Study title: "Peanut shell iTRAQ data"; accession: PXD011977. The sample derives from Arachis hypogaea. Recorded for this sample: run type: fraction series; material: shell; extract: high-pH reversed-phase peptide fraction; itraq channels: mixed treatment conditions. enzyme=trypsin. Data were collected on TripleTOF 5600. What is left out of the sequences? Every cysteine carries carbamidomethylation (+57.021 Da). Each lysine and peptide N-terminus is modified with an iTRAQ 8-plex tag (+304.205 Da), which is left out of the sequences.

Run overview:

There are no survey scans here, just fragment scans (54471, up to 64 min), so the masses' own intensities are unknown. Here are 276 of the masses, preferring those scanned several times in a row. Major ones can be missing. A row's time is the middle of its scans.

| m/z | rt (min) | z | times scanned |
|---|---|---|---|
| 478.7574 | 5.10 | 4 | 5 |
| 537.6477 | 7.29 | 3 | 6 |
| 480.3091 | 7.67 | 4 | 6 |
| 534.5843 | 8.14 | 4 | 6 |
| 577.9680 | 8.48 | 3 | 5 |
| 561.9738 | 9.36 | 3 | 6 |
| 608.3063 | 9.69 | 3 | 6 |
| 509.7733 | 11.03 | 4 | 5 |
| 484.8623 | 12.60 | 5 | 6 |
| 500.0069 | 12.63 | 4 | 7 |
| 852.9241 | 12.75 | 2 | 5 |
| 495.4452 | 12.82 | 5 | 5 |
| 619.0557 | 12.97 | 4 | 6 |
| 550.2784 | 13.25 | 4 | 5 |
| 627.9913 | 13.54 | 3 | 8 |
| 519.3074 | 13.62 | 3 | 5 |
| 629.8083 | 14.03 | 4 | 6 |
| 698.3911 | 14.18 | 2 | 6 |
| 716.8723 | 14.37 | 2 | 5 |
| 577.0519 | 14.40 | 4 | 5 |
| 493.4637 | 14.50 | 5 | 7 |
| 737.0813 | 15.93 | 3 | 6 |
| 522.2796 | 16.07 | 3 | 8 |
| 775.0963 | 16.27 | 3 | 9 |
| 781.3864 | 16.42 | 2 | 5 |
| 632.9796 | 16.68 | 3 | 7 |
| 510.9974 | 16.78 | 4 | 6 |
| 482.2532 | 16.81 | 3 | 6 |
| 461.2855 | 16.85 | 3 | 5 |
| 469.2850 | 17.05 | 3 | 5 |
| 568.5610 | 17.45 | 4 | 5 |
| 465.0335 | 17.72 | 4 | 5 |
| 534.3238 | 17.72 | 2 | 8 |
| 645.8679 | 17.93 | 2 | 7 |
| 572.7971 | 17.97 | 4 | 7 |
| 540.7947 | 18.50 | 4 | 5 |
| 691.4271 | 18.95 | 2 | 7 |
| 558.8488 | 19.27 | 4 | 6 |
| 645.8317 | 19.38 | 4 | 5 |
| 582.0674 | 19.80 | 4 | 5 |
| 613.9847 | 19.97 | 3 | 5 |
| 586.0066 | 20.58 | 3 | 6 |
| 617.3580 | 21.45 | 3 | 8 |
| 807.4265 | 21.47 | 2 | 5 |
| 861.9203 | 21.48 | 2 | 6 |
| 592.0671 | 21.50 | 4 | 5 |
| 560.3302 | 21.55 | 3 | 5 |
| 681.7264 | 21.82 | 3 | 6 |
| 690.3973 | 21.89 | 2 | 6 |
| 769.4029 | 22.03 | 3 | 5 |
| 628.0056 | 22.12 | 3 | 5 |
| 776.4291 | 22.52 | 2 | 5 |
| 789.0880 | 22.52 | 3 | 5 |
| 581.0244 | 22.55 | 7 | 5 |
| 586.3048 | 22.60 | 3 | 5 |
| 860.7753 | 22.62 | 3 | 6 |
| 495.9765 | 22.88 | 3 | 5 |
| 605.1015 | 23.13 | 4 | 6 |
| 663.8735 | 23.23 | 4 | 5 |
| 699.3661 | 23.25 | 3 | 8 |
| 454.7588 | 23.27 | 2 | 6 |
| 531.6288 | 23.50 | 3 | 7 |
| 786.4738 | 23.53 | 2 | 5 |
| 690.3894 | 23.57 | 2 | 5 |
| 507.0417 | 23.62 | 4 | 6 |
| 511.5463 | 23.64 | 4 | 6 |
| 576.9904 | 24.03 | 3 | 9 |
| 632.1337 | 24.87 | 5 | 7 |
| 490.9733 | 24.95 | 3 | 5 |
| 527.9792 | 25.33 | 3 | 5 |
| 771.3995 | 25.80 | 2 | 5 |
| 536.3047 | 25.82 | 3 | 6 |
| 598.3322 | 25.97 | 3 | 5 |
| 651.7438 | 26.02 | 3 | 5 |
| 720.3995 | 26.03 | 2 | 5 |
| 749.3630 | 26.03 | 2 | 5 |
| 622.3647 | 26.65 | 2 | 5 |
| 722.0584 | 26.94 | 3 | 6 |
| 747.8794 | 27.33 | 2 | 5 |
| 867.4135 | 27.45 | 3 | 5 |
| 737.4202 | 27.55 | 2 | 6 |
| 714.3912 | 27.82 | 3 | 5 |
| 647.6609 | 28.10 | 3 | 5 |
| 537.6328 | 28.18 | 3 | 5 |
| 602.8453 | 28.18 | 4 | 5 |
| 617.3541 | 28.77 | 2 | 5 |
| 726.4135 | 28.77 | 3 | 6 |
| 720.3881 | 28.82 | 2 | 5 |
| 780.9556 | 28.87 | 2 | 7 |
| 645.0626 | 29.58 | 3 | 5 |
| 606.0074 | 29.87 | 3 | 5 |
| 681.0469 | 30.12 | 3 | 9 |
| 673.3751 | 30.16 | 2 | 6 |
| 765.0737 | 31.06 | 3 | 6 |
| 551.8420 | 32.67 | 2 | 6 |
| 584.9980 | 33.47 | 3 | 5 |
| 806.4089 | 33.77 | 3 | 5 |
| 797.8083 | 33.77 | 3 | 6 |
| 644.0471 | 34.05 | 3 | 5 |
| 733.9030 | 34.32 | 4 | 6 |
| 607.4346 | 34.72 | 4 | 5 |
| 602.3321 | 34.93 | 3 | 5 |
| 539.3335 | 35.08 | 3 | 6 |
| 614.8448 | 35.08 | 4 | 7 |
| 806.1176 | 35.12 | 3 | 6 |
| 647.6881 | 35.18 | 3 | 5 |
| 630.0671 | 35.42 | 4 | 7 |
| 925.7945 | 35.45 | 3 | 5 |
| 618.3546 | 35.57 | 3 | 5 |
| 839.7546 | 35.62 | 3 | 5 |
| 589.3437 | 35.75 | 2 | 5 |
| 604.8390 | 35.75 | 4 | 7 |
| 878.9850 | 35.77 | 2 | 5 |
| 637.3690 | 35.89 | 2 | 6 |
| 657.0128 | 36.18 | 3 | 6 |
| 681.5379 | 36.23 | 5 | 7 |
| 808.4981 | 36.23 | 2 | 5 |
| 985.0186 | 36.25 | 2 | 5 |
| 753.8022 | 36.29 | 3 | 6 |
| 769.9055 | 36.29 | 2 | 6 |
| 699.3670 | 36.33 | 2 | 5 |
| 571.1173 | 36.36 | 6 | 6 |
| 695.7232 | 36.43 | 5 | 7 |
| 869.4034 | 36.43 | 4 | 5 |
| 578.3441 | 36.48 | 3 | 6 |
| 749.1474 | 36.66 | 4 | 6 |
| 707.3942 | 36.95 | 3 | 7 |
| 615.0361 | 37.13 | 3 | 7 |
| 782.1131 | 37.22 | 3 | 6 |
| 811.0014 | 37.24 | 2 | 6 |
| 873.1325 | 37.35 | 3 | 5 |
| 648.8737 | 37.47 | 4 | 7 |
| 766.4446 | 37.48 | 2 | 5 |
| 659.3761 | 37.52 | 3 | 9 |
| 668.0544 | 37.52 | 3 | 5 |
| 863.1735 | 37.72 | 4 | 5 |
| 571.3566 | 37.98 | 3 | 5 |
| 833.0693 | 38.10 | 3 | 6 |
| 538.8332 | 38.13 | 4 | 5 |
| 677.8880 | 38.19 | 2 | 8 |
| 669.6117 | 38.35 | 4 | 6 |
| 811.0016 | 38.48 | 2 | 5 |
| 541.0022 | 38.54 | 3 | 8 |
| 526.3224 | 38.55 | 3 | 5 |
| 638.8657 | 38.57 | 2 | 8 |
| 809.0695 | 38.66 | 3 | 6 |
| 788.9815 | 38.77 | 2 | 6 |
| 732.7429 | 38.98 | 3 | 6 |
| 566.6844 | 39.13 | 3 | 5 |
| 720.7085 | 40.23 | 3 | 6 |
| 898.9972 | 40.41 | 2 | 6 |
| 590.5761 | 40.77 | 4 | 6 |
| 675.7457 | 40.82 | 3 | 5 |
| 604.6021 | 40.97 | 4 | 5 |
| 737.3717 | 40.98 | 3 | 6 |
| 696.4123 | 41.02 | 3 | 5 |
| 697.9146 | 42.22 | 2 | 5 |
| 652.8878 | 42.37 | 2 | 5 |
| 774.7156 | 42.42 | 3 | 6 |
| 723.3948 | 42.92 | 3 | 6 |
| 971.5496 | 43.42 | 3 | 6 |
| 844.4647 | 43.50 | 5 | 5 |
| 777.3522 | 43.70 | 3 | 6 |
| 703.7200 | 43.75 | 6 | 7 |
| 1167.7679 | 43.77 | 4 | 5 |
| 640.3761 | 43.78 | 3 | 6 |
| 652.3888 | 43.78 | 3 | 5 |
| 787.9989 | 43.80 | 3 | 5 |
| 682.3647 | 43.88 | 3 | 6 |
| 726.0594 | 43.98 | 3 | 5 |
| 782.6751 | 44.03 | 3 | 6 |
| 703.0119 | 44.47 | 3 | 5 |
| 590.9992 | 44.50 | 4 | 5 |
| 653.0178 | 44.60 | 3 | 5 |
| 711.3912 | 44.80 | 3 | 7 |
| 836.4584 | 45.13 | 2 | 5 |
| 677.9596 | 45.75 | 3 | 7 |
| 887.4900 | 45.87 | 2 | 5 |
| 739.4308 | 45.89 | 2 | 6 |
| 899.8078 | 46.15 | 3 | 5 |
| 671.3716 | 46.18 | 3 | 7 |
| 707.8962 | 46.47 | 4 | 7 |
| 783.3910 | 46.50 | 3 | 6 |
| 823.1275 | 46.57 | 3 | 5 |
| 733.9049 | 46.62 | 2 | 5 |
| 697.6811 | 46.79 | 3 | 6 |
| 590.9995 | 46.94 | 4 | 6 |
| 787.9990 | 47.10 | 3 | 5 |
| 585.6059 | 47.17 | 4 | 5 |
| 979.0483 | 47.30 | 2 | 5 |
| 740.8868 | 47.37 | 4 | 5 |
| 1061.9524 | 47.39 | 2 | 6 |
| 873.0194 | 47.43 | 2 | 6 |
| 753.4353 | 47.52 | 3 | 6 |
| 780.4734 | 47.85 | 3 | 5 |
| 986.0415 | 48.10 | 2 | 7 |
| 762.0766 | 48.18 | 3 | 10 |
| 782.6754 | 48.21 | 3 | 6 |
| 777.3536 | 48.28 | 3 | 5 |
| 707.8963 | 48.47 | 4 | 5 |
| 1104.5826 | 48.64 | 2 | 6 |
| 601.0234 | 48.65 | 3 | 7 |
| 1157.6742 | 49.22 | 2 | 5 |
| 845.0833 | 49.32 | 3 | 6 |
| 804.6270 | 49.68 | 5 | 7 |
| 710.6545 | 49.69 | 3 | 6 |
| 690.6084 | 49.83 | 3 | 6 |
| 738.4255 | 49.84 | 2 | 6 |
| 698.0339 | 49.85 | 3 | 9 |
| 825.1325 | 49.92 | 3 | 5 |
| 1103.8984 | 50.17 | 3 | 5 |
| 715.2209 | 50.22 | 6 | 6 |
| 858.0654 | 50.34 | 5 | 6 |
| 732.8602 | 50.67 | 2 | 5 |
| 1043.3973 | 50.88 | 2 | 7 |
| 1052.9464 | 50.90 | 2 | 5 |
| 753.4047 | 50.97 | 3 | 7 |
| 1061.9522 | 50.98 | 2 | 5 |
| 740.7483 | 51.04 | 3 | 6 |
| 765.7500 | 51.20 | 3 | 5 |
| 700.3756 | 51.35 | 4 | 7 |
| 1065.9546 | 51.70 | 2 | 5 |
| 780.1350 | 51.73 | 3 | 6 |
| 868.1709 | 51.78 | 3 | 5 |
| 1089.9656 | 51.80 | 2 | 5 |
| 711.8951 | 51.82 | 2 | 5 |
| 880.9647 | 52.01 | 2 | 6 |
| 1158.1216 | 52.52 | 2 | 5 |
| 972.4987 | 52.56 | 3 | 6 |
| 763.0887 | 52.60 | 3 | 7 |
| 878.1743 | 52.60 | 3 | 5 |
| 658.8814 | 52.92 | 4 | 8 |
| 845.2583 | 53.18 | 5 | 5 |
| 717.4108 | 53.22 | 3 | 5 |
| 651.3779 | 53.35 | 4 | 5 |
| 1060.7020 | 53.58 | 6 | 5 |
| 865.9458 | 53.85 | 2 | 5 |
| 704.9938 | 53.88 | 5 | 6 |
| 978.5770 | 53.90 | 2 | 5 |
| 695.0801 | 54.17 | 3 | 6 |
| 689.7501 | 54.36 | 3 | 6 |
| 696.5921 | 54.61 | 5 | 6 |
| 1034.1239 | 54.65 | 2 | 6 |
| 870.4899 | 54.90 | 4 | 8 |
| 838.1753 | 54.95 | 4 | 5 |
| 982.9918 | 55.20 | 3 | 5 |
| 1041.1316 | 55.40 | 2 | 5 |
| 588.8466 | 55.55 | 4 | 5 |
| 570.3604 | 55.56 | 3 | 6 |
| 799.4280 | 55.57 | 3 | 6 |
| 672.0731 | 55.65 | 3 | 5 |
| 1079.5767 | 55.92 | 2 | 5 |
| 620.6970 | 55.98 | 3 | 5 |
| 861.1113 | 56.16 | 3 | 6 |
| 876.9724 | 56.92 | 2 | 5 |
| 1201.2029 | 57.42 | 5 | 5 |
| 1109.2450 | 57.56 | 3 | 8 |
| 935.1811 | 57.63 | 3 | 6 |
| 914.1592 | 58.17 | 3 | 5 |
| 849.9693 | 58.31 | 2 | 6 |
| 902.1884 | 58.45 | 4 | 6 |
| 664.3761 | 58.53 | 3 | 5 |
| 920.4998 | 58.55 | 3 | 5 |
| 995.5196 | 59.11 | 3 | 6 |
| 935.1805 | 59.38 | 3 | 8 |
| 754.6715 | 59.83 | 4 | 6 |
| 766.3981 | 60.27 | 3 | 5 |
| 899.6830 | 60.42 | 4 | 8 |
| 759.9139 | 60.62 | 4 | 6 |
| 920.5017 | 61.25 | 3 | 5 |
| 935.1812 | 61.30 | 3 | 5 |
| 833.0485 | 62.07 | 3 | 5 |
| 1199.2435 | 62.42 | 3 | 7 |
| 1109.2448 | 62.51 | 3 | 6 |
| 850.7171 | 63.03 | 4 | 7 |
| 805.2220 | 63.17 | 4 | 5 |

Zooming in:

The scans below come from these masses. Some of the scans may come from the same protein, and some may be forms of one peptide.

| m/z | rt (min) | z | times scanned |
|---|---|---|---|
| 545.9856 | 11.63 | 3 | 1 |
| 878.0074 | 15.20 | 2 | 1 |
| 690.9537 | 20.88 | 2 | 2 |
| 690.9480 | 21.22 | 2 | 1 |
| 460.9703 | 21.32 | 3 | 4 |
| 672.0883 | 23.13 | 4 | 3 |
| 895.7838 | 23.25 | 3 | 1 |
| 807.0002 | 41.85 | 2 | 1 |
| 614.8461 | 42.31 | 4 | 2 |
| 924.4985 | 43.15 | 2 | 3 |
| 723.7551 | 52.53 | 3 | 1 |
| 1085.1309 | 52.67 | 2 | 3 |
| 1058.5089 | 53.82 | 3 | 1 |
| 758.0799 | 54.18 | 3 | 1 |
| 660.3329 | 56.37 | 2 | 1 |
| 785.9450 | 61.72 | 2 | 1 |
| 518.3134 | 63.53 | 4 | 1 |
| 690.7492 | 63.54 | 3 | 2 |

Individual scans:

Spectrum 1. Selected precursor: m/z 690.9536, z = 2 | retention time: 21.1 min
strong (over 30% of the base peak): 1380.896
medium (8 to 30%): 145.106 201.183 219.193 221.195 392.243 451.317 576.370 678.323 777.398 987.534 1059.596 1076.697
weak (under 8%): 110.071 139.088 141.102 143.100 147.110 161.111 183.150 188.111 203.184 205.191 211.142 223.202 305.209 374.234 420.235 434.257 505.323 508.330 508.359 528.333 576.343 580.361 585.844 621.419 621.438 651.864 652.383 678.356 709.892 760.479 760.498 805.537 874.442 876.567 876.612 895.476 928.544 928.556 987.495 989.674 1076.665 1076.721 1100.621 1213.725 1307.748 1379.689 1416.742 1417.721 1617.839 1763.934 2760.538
First choice: SIALALGK
Match probability: 0.90
Next best: none found
Source protein: 3-oxoacyl-[acyl-carrier-protein] reductase (Ahy_A10g050549, A0A445B9N4)
What each peak is: 305.209 = tag ion | 392.243 = b1 | 451.317 = y1 | 505.323 = b2 | 508.330 = y2 | 576.370 = b3 | 621.419 = y3 | 760.479 = b5 | 805.537 = y5 | 876.567 = y6 | 989.674 = y7 | 1380.896 = precursor

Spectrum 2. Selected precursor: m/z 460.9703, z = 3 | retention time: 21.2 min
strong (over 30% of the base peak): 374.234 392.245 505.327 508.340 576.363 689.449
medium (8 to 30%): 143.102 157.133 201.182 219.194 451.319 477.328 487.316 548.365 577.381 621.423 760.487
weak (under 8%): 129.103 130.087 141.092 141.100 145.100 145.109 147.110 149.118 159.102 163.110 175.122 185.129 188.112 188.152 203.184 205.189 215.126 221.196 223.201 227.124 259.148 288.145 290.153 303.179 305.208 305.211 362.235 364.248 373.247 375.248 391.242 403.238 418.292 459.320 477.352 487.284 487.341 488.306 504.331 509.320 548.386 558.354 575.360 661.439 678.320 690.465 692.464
Same neutral mass as scan 1, in a different charge state and at about the same time. The peaks in common include that scan's b1, b2, b3, b5, y1, y2 and y3.
First choice: SIALALGK
Match probability: 0.99
Next best: none found
Source protein: 3-oxoacyl-[acyl-carrier-protein] reductase (Ahy_A10g050549, A0A445B9N4)
What each peak is: 157.133 = IA-CO internal | 185.129 = IA internal | 305.211 = tag ion | 364.248 = a1 | 392.245 = b1 | 451.319 = y1 | 487.316 = b2-H2O | 505.327 = b2 | 508.340 = y2 | 548.365 = a3 | 558.354 = b3-H2O | 576.363 = b3 | 621.423 = y3 | 689.449 = b4 | 692.464 = y4 | 760.487 = b5

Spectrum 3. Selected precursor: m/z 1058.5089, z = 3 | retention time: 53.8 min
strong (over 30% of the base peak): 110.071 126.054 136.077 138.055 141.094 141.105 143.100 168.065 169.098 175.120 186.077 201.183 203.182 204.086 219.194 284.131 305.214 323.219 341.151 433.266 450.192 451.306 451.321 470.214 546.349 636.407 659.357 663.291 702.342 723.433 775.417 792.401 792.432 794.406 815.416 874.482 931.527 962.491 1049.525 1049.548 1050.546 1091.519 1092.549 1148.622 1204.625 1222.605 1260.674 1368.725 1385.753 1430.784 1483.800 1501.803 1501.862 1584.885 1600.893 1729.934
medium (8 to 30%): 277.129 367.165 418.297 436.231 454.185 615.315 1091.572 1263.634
First choice: QLMDAADVDGNGSIDYIEFISATMHR
Match probability: 0.90
Next best: none found
Source protein: non-specific serine/threonine protein kinase (Ahy_A04g021220, A0A445DJR0)
What each peak is: 110.071 = immonium H | 136.077 = immonium Y | 175.120 = y1 | 305.214 = tag ion | 433.266 = b1 | 546.349 = b2 | 615.315 = y5 | 702.342 = y6 | 792.432 = b4 | 815.416 = y7 | 962.491 = y8 | 1049.525 = b7 | 1091.519 = y9 | 1204.625 = y10 | 1263.634 = b9

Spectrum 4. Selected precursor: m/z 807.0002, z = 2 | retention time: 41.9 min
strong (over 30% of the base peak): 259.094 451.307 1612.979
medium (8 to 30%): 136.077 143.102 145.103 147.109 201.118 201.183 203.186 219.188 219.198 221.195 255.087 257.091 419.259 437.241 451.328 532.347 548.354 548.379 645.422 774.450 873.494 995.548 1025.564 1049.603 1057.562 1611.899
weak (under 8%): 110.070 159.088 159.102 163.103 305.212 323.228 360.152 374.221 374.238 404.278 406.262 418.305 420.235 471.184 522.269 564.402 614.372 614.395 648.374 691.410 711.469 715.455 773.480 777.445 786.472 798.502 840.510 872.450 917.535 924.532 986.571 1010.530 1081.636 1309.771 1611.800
First choice: NLLQEFLK
Match probability: 0.90
Next best: none found
Source protein: 1,3-beta-glucan synthase (Ahy_A04g017064, A0A445D9U5)
What each peak is: 305.212 = tag ion | 419.259 = b1 | 532.347 = b2 | 564.402 = y2 | 645.422 = b3 | 711.469 = y3 | 773.480 = b4 | 840.510 = y4 | 1049.603 = b6 | 1612.979 = precursor

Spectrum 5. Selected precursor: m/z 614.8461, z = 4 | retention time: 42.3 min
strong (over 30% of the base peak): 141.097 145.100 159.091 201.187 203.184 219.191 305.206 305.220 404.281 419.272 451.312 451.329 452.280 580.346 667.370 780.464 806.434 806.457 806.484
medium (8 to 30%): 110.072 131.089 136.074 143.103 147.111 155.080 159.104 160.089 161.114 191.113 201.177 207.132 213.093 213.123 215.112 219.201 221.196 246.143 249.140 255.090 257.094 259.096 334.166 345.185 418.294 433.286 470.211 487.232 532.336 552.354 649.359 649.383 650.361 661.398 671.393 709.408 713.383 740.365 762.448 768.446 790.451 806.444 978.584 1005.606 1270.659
First choice: FQSLPGAFNASLIPEEK
Match probability: 0.99
Next best: none found
Source protein: 1,3-beta-glucan synthase (Ahy_A04g017064, A0A445D9U5)
What each peak is: 451.312 = y1 | 452.280 = b1 | 487.232 = PGAFN internal | 552.354 = a2 | 580.346 = b2 | 649.359 = b3-H2O | 667.370 = b3 | 709.408 = y3 | 762.448 = b4-H2O | 780.464 = b4 | 790.451 = y12++ | 806.457 = y4

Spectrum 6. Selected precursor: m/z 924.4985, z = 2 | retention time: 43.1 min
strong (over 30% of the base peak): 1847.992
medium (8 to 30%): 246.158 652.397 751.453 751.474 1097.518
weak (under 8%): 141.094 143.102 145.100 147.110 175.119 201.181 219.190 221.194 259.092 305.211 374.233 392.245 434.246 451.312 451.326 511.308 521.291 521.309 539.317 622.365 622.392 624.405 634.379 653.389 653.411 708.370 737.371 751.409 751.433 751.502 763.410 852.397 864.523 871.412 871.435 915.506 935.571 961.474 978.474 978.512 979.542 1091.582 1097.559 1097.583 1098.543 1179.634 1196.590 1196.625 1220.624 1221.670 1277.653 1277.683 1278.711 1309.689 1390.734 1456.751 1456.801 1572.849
First choice: SFIVPEYSFLDAR
Match probability: 0.99
Next best: none found
Source protein: Phosphoglycerate mutase (Ahy_A01g001910, A0A445EPN7)
What each peak is: 175.119 = y1 | 246.158 = y2 | 305.211 = tag ion | 392.245 = b1 | 521.309 = b2-H2O | 539.317 = b2 | 624.405 = a3 | 634.379 = b3-H2O | 652.397 = b3 | 708.370 = y6 | 751.474 = b4 | 871.435 = y7 | 915.506 = precursor-H2O++ | 1097.518 = y9 | 1196.590 = y10 | 1309.689 = y11 | 1456.751 = y12 | 1847.992 = precursor
Another precursor seems to contribute: ESLETNLEGLTVDEALEGNK, 3+, precursor 923.83. Ions: 521.291 = b2 | 751.433 = y4 | 978.512 = b6 | 1277.653 = b9 | 1390.734 = b10

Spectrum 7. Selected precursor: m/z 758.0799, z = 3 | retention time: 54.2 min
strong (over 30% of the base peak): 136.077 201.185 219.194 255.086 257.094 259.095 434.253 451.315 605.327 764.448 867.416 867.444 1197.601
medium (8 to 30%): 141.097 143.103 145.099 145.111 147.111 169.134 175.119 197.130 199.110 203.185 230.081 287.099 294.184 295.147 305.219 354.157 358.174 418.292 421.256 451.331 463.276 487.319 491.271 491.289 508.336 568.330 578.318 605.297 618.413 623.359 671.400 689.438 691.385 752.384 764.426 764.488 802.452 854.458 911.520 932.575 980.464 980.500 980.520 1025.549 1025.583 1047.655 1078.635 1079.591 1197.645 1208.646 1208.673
First choice: LSLAENFEYVMYGK
Match probability: 0.99
Next best: none found
Source protein: Uncharacterized protein (Ahy_B03g066365, A0A445A3T7)
What each peak is: 136.077 = immonium Y | 418.292 = b1 | 451.315 = y1 | 487.319 = b2-H2O | 508.336 = y2 | 618.413 = b3 | 671.400 = y3 | 689.438 = b4 | 752.384 = precursor-NH3+++ | 802.452 = y4 | 1079.591 = b7 | 1208.646 = b8

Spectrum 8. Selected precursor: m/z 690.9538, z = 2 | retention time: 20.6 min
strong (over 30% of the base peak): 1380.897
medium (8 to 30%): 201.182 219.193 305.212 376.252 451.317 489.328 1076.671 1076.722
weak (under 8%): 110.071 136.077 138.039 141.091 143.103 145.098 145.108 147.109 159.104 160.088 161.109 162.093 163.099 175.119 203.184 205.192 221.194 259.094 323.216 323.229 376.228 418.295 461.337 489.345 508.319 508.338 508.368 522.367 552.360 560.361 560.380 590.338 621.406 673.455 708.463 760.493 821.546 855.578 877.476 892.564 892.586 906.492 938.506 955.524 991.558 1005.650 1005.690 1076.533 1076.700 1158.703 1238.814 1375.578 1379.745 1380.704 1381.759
First choice: AIALSLGK
Match probability: 0.90
Next best: ALALSLGK [0.10]
The I/L forms fit the peaks equally well.
Source protein: a variant or close relative of 3-oxoacyl-[acyl-carrier-protein] reductase (Ahy_A10g050549, A0A445B9N4)
What each peak is, assuming the first: 305.212 = tag ion | 376.252 = b1 | 451.317 = y1 | 461.337 = a2 | 489.328 = b2 | 508.338 = y2 | 560.380 = b3 | 673.455 = b4 | 708.463 = y4 | 760.493 = b5 | 821.546 = y5 | 855.578 = b6-H2O | 892.586 = y6 | 1005.650 = y7

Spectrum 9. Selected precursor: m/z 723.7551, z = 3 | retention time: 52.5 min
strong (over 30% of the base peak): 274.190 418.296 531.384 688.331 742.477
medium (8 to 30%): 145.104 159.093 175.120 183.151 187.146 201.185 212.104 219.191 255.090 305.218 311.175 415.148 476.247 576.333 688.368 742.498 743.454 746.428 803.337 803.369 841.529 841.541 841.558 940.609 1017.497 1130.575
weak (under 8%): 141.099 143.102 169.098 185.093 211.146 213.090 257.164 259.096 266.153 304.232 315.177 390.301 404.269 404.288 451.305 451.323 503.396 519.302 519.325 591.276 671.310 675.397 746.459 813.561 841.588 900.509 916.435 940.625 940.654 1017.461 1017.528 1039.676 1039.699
First choice: ILPNVVVLTIDPDSDVR
Match probability: 0.99
Next best: none found
Source protein: Protein kinase domain-containing protein (Ahy_A09g043944, A0A445BJA7)
What each peak is: 175.120 = y1 | 183.151 = LP-CO internal | 211.146 = LP internal | 212.104 = PN internal | 257.164 = y2-NH3 | 274.190 = y2 | 390.301 = a1 | 415.148 = DPDS internal | 418.296 = b1 | 476.247 = y4 | 503.396 = a2 | 531.384 = b2 | 591.276 = y5 | 671.310 = y6-NH3 | 688.331 = y6 | 742.477 = b4 | 803.337 = y7 | 841.541 = b5 | 916.435 = y8 | 940.609 = b6 | 1017.497 = y9 | 1039.676 = b7 | 1130.575 = y10

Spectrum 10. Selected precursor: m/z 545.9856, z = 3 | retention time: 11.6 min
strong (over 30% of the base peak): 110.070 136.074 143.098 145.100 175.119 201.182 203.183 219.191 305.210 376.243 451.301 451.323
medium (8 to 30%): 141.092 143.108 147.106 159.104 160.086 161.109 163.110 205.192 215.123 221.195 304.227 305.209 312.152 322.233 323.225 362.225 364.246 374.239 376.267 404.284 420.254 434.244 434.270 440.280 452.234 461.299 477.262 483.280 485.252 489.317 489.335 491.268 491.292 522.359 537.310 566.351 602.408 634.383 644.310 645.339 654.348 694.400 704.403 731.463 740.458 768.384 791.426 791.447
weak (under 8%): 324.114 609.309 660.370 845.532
First choice: AILENPQDK
Match probability: 0.90
Next best: none found
Source protein: NADH-cytochrome b5 reductase (Ahy_A06g028971, A0A445CS99)
What each peak is: 305.210 = tag ion | 376.243 = b1 | 451.323 = y1 | 489.335 = b2 | 566.351 = y2 | 602.408 = b3 | 694.400 = y3 | 731.463 = b4 | 791.447 = y4

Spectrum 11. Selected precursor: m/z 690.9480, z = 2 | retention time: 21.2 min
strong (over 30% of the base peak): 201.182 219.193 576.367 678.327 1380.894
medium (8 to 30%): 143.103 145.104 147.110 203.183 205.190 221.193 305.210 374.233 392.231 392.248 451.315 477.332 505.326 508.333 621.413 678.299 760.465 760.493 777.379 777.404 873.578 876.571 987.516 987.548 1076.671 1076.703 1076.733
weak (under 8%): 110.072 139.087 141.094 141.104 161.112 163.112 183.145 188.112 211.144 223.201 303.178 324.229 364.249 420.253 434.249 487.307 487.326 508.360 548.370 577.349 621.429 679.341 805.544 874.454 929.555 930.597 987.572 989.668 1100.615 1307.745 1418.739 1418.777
The same neutral mass as scan 2, at another charge and at about the same time. The peaks in common include scan 2's b1, b2, b3, b5, y1, y2 and y3.
First choice: SIALALGK
Match probability: 0.90
Next best: none found
Source protein: 3-oxoacyl-[acyl-carrier-protein] reductase (Ahy_A10g050549, A0A445B9N4)
What each peak is: 364.249 = a1 | 392.248 = b1 | 451.315 = y1 | 477.332 = a2 | 487.326 = b2-H2O | 505.326 = b2 | 508.333 = y2 | 548.370 = a3 | 576.367 = b3 | 621.429 = y3 | 760.493 = b5 | 805.544 = y5 | 873.578 = b6 | 876.571 = y6 | 930.597 = b7 | 989.668 = y7

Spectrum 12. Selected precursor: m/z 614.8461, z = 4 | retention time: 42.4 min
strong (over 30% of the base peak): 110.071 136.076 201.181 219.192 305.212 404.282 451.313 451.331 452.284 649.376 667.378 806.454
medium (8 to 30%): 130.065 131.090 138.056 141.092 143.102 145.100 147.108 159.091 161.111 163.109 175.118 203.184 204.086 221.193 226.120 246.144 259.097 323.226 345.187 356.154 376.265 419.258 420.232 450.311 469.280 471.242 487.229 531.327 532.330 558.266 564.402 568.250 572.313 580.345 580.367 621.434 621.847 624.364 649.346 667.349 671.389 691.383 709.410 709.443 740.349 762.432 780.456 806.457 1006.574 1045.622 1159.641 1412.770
The same precursor as scan 5 and at about the same time. The peaks in common include that scan's b1, b2, b3, b4, y3 and y4.
First choice: FQSLPGAFNASLIPEEK
Match probability: 0.99
Next best: none found
Source protein: 1,3-beta-glucan synthase (Ahy_A04g017064, A0A445D9U5)
What each peak is: 305.212 = tag ion | 452.284 = b1 | 580.345 = b2 | 580.367 = y2 | 649.376 = b3-H2O | 667.378 = b3 | 709.410 = y3 | 780.456 = b4 | 806.457 = y4

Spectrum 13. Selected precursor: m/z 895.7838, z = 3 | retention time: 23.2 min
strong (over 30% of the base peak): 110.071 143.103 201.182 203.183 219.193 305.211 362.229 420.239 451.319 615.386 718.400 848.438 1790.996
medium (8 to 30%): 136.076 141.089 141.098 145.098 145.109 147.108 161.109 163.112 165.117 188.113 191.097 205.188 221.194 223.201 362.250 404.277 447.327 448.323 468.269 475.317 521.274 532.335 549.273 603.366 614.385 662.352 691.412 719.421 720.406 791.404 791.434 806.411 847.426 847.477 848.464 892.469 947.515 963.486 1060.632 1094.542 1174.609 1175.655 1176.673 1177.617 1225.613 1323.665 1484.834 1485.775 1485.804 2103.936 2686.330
First choice: DELETAMTQHGMGDEATIK
Match probability: 0.90
Next best: none found
Source protein: non-specific serine/threonine protein kinase (Ahy_A04g021220, A0A445DJR0)
What each peak is: 110.071 = immonium H | 305.211 = tag ion | 420.239 = b1 | 451.319 = y1 | 549.273 = b2 | 791.404 = b4 | 892.469 = b5 | 963.486 = b6 | 1094.542 = b7 | 1323.665 = b9 | 2103.936 = b17-H2O

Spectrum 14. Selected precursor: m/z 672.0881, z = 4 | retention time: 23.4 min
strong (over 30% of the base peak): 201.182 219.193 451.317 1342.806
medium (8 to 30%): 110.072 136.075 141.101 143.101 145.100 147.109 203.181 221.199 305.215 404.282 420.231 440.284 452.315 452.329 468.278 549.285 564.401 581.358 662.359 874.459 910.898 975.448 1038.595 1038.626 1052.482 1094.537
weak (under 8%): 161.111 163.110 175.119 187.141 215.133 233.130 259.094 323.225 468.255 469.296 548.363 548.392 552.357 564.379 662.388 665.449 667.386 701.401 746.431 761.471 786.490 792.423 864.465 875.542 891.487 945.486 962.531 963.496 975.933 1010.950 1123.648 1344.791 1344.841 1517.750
Same neutral mass as scan 13, in a different charge state and at about the same time. Shared peaks include that scan's b1, b2, b6, b7 and y1.
First choice: DELETAMTQHGMGDEATIK
Match probability: 0.99
Next best: none found
Source protein: non-specific serine/threonine protein kinase (Ahy_A04g021220, A0A445DJR0)
What each peak is: 110.072 = immonium H | 305.215 = tag ion | 420.231 = b1 | 451.317 = y1 | 549.285 = b2 | 564.401 = y2 | 662.359 = b3 | 665.449 = y3 | 874.459 = b5-H2O | 910.898 = b14++ | 945.486 = b6-H2O | 962.531 = y6-H2O | 963.496 = b6 | 975.448 = b15++ | 1010.950 = b16++ | 1052.482 = b17-H2O++ | 1094.537 = b7 | 1517.750 = b11

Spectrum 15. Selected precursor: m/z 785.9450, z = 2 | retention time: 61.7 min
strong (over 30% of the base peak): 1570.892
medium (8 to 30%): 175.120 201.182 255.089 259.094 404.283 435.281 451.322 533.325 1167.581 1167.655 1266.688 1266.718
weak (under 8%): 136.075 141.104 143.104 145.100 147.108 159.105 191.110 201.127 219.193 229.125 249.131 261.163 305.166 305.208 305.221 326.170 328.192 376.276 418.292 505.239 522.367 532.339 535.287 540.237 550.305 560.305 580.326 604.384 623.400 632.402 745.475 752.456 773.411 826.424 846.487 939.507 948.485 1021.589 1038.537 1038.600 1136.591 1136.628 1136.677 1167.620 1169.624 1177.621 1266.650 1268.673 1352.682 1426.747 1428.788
First choice: VEVLFEDIFR
Match probability: 0.99
Next best: none found
Source protein: Uncharacterized protein (Ahy_B03g066365, A0A445A3T7)
What each peak is: 175.120 = y1 | 305.166 = y2-NH3 | 404.283 = b1 | 435.281 = y3 | 533.325 = b2 | 550.305 = y4 | 632.402 = b3 | 745.475 = b4 | 826.424 = y6 | 939.507 = y7 | 1021.589 = b6 | 1136.628 = b7 | 1167.620 = y9 | 1570.892 = precursor

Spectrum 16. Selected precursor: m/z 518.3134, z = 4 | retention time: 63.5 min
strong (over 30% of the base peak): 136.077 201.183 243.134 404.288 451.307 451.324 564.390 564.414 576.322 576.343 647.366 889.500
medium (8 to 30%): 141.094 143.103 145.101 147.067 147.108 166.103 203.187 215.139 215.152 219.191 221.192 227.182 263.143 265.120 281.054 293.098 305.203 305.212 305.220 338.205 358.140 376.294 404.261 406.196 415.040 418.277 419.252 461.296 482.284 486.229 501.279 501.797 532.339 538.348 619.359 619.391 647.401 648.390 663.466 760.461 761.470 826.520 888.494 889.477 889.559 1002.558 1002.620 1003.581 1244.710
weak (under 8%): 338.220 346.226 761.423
First choice: VGDAIEILEYVLK
Match probability: 0.99
Next best: none found
Source protein: Uncharacterized protein (Ahy_B03g064616, A0A444ZZY8)
What each peak is: 136.077 = immonium Y | 305.212 = tag ion | 376.294 = a1 | 404.288 = b1 | 406.196 = LEY internal | 451.324 = y1 | 461.296 = b2 | 576.322 = b3 | 647.366 = b4 | 663.466 = y3 | 760.461 = b5 | 826.520 = y4 | 889.500 = b6 | 1002.558 = b7 | 1244.710 = b9

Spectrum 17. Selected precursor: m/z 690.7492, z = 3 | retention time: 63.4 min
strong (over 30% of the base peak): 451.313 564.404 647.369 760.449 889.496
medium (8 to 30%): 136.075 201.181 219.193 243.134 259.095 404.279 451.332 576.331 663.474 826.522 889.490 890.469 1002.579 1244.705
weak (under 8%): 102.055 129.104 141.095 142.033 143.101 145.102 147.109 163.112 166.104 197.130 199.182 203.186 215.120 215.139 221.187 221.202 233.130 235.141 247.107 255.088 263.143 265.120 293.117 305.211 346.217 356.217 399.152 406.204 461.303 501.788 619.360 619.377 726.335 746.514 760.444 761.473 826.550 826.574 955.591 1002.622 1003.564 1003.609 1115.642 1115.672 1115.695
Same neutral mass as scan 16, at another charge and at about the same time. The peaks in common include scan 16's b4, b5, b6, b7, b9, y1, y3 and y4.
First choice: VGDAIEILEYVLK
Match probability: 0.99
Next best: none found
Source protein: Uncharacterized protein (Ahy_B03g064616, A0A444ZZY8)
What each peak is: 102.055 = immonium E | 136.075 = immonium Y | 215.139 = IE-CO internal | 243.134 = IE internal | 305.211 = tag ion | 356.217 = IEI internal | 404.279 = b1 | 451.313 = y1 | 461.303 = b2 | 564.404 = y2 | 576.331 = b3 | 619.377 = a4 | 647.369 = b4 | 663.474 = y3 | 760.449 = b5 | 826.522 = y4 | 889.496 = b6 | 955.591 = y5 | 1002.579 = b7 | 1115.672 = b8 | 1244.705 = b9

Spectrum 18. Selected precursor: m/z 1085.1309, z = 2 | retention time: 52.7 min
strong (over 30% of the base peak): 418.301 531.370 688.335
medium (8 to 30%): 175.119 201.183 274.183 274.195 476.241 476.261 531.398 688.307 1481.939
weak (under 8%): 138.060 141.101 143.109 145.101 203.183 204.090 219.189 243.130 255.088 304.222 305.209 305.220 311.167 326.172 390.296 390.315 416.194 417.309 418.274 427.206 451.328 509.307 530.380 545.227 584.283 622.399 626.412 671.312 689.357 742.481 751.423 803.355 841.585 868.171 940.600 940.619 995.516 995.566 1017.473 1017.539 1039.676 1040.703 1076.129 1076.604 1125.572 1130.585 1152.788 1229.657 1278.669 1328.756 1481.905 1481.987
Same neutral mass as scan 9, at another charge and at about the same time. Shared peaks include that scan's b6, b7, y1, y2, y4, y6, y7 and y10.
First choice: ILPNVVVLTIDPDSDVR
Match probability: 0.99
Next best: none found
Source protein: Protein kinase domain-containing protein (Ahy_A09g043944, A0A445BJA7)
What each peak is: 175.119 = y1 | 274.183 = y2 | 326.172 = IDP internal | 390.296 = a1 | 418.301 = b1 | 476.241 = y4 | 622.399 = PNVVVL internal | 671.312 = y6-NH3 | 688.335 = y6 | 742.481 = b4 | 803.355 = y7 | 940.619 = b6 | 1017.473 = y9 | 1039.676 = b7 | 1076.129 = precursor-H2O++ | 1076.604 = precursor-NH3++ | 1130.585 = y10 | 1152.788 = b8 | 1229.657 = y11 | 1481.939 = b11

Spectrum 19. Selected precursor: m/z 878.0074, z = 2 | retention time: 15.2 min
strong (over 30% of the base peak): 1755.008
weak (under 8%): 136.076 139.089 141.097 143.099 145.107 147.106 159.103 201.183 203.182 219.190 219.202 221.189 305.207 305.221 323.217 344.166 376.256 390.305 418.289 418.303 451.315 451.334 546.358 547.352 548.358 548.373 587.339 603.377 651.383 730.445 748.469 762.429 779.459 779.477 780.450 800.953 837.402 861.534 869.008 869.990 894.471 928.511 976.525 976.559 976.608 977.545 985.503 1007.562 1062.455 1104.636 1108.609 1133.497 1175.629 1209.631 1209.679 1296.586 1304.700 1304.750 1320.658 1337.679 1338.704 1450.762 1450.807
First choice: LQTTIDQAEK
Match probability: 0.90
Next best: none found
Source protein: Uncharacterized protein (Ahy_B07g086242, A0A444Y998)
What each peak is: 390.305 = a1 | 418.303 = b1 | 451.315 = y1 | 546.358 = b2 | 730.445 = b4-H2O | 762.429 = y4-NH3 | 779.459 = y4 | 861.534 = b5 | 869.008 = precursor-H2O++ | 894.471 = y5 | 976.559 = b6 | 1007.562 = y6 | 1104.636 = b7 | 1108.609 = y7 | 1209.679 = y8 | 1304.700 = b9 | 1755.008 = precursor

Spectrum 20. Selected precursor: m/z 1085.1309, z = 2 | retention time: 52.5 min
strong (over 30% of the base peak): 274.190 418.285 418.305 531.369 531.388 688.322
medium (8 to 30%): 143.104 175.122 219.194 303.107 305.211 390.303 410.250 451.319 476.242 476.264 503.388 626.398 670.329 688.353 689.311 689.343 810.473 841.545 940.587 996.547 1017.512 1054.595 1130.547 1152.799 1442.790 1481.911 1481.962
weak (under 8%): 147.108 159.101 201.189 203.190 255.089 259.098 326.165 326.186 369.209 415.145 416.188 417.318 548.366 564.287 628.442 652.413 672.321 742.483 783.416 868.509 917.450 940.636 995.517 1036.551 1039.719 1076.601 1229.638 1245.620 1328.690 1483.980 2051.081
Same precursor as scan 18 and at about the same time. Recurring here: that scan's b1, b4, b11, y1, y2, y4, y6 and y11.
First choice: ILPNVVVLTIDPDSDVR
Match probability: 0.99
Next best: none found
Source protein: Protein kinase domain-containing protein (Ahy_A09g043944, A0A445BJA7)
What each peak is: 175.122 = y1 | 274.190 = y2 | 305.211 = tag ion | 390.303 = a1 | 415.145 = DPDS internal | 418.305 = b1 | 476.242 = y4 | 503.388 = a2 | 531.388 = b2 | 628.442 = b3 | 688.322 = y6 | 742.483 = b4 | 841.545 = b5 | 1076.601 = precursor-NH3++ | 1130.547 = y10 | 1229.638 = y11 | 1328.690 = y12 | 1481.911 = b11

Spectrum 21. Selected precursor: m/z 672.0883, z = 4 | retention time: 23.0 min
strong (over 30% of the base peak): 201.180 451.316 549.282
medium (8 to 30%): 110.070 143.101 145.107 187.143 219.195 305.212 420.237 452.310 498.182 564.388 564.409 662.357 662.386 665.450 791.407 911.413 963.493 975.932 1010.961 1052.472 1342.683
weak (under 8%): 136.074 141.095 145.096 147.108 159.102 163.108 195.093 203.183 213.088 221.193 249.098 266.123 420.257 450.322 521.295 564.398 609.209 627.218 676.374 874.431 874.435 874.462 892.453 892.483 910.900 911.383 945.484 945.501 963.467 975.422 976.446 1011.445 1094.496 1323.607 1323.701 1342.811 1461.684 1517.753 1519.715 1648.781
The same precursor as scan 14 and at about the same time. Shared peaks include that scan's b2, b3, b6, b14++, b16++, y1, y2 and y3.
First choice: DELETAMTQHGMGDEATIK
Match probability: 0.99
Next best: none found
Source protein: non-specific serine/threonine protein kinase (Ahy_A04g021220, A0A445DJR0)
What each peak is: 110.070 = immonium H | 266.123 = QH internal | 305.212 = tag ion | 420.237 = b1 | 451.316 = y1 | 521.295 = a2 | 549.282 = b2 | 564.398 = y2 | 662.357 = b3 | 665.450 = y3 | 791.407 = b4 | 874.435 = b5-H2O | 892.453 = b5 | 910.900 = b14++ | 945.484 = b6-H2O | 963.493 = b6 | 975.422 = b15++ | 1010.961 = b16++ | 1052.472 = b17-H2O++ | 1648.781 = b12

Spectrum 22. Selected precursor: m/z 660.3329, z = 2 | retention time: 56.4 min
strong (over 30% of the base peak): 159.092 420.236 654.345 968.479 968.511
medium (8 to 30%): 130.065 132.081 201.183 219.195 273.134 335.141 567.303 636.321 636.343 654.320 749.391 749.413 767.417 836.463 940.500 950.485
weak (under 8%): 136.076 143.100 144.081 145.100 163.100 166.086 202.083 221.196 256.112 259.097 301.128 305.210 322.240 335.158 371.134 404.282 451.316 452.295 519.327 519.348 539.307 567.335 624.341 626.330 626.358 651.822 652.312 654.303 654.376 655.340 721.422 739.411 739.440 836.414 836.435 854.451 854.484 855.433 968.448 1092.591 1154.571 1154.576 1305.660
First choice: DFSISNWF
Match probability: 0.99
Next best: none found
Source protein: Plastid transcriptionally active 6 (Ahy_A08g038189, A0A445BSV8)
What each peak is: 159.092 = immonium W | 166.086 = y1 | 202.083 = SN internal | 273.134 = NW-CO internal | 301.128 = NW internal | 305.210 = tag ion | 420.236 = b1 | 539.307 = a2 | 567.303 = b2 | 626.330 = a3 | 636.321 = b3-H2O | 651.822 = precursor-NH3++ | 654.345 = b3 | 749.413 = b4-H2O | 767.417 = b4 | 836.435 = b5-H2O | 854.451 = b5 | 940.500 = a6 | 950.485 = b6-H2O | 968.511 = b6 | 1154.576 = b7

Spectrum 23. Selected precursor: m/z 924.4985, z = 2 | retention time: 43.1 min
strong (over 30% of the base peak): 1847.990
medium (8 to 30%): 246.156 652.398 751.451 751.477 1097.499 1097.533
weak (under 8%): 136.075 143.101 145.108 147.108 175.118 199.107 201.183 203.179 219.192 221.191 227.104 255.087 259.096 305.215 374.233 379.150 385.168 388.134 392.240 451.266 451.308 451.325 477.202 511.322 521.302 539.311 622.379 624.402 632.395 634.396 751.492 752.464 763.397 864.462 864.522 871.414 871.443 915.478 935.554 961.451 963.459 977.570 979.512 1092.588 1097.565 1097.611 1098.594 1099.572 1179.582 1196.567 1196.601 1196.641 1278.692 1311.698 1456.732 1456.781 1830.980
Same precursor as scan 6 and at about the same time. Recurring here: that scan's b3, b4, y1, y2, y7, y9, y10 and y12.
First choice: SFIVPEYSFLDAR
Match probability: 0.99
Next best: none found
Source protein: Phosphoglycerate mutase (Ahy_A01g001910, A0A445EPN7)
What each peak is: 136.075 = immonium Y | 175.118 = y1 | 246.156 = y2 | 305.215 = tag ion | 392.240 = b1 | 477.202 = PEYS internal | 511.322 = a2 | 521.302 = b2-H2O | 539.311 = b2 | 624.402 = a3 | 634.396 = b3-H2O | 652.398 = b3 | 751.477 = b4 | 871.443 = y7 | 915.478 = precursor-H2O++ | 977.570 = b6 | 1097.533 = y9 | 1179.582 = y10-NH3 | 1196.601 = y10 | 1456.732 = y12 | 1847.990 = precursor

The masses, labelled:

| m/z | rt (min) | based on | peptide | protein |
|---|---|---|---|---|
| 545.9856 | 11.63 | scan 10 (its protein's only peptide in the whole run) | AILENPQDK | NADH-cytochrome b5 reductase (A0A445CS99) (rests on one peptide) |
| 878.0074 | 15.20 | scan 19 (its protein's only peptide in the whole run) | LQTTIDQAEK | Uncharacterized protein (A0A444Y998) (rests on one peptide) |
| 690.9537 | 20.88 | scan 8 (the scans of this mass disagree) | AIALSLGK | a variant or close relative of 3-oxoacyl-[acyl-carrier-protein] reductase (A0A445B9N4) |
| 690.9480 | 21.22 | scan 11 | SIALALGK | 3-oxoacyl-[acyl-carrier-protein] reductase (A0A445B9N4) |
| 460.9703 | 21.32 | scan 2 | SIALALGK | 3-oxoacyl-[acyl-carrier-protein] reductase (A0A445B9N4) |
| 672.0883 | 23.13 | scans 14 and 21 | DELETAMTQHGMGDEATIK | non-specific serine/threonine protein kinase (A0A445DJR0) |
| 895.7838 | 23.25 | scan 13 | DELETAMTQHGMGDEATIK | non-specific serine/threonine protein kinase (A0A445DJR0) |
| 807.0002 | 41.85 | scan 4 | NLLQEFLK | 1,3-beta-glucan synthase (A0A445D9U5) |
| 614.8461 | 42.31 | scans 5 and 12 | FQSLPGAFNASLIPEEK | 1,3-beta-glucan synthase (A0A445D9U5) |
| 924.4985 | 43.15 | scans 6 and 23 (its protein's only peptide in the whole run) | SFIVPEYSFLDAR | Phosphoglycerate mutase (A0A445EPN7) (rests on one peptide) |
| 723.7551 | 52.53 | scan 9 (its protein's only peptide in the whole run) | ILPNVVVLTIDPDSDVR | Protein kinase domain-containing protein (A0A445BJA7) (rests on one peptide) |
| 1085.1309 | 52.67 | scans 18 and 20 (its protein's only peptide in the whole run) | ILPNVVVLTIDPDSDVR | Protein kinase domain-containing protein (A0A445BJA7) (rests on one peptide) |
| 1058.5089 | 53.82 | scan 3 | QLMDAADVDGNGSIDYIEFISATMHR | non-specific serine/threonine protein kinase (A0A445DJR0) |
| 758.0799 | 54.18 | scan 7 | LSLAENFEYVMYGK | Uncharacterized protein (A0A445A3T7) |
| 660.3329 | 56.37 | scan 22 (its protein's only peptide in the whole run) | DFSISNWF | Plastid transcriptionally active 6 (A0A445BSV8) (rests on one peptide) |
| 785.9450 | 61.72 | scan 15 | VEVLFEDIFR | Uncharacterized protein (A0A445A3T7) |
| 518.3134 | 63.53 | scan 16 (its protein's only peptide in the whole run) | VGDAIEILEYVLK | Uncharacterized protein (A0A444ZZY8) (rests on one peptide) |
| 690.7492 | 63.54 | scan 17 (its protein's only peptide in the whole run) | VGDAIEILEYVLK | Uncharacterized protein (A0A444ZZY8) (rests on one peptide) |

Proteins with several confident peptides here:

- Scans 1, 2, 8 and 11: 2 peptides of 3-oxoacyl-[acyl-carrier-protein] reductase (Ahy_A10g050549, A0A445B9N4) or of its close relatives.
- Scans 3, 13, 14 and 21: 2 peptides of non-specific serine/threonine protein kinase (Ahy_A04g021220, A0A445DJR0). These scans cover residues 431-456 and 483-501 of its 535 residues.
- Scans 4, 5 and 12: 2 peptides of 1,3-beta-glucan synthase (Ahy_A04g017064, A0A445D9U5). These scans cover residues 768-784 and 1358-1365 of its 1956 residues.
- Scans 7 and 15: 2 peptides of Uncharacterized protein (Ahy_B03g066365, A0A445A3T7). These scans cover residues 2-11 and 82-95 of its 304 residues.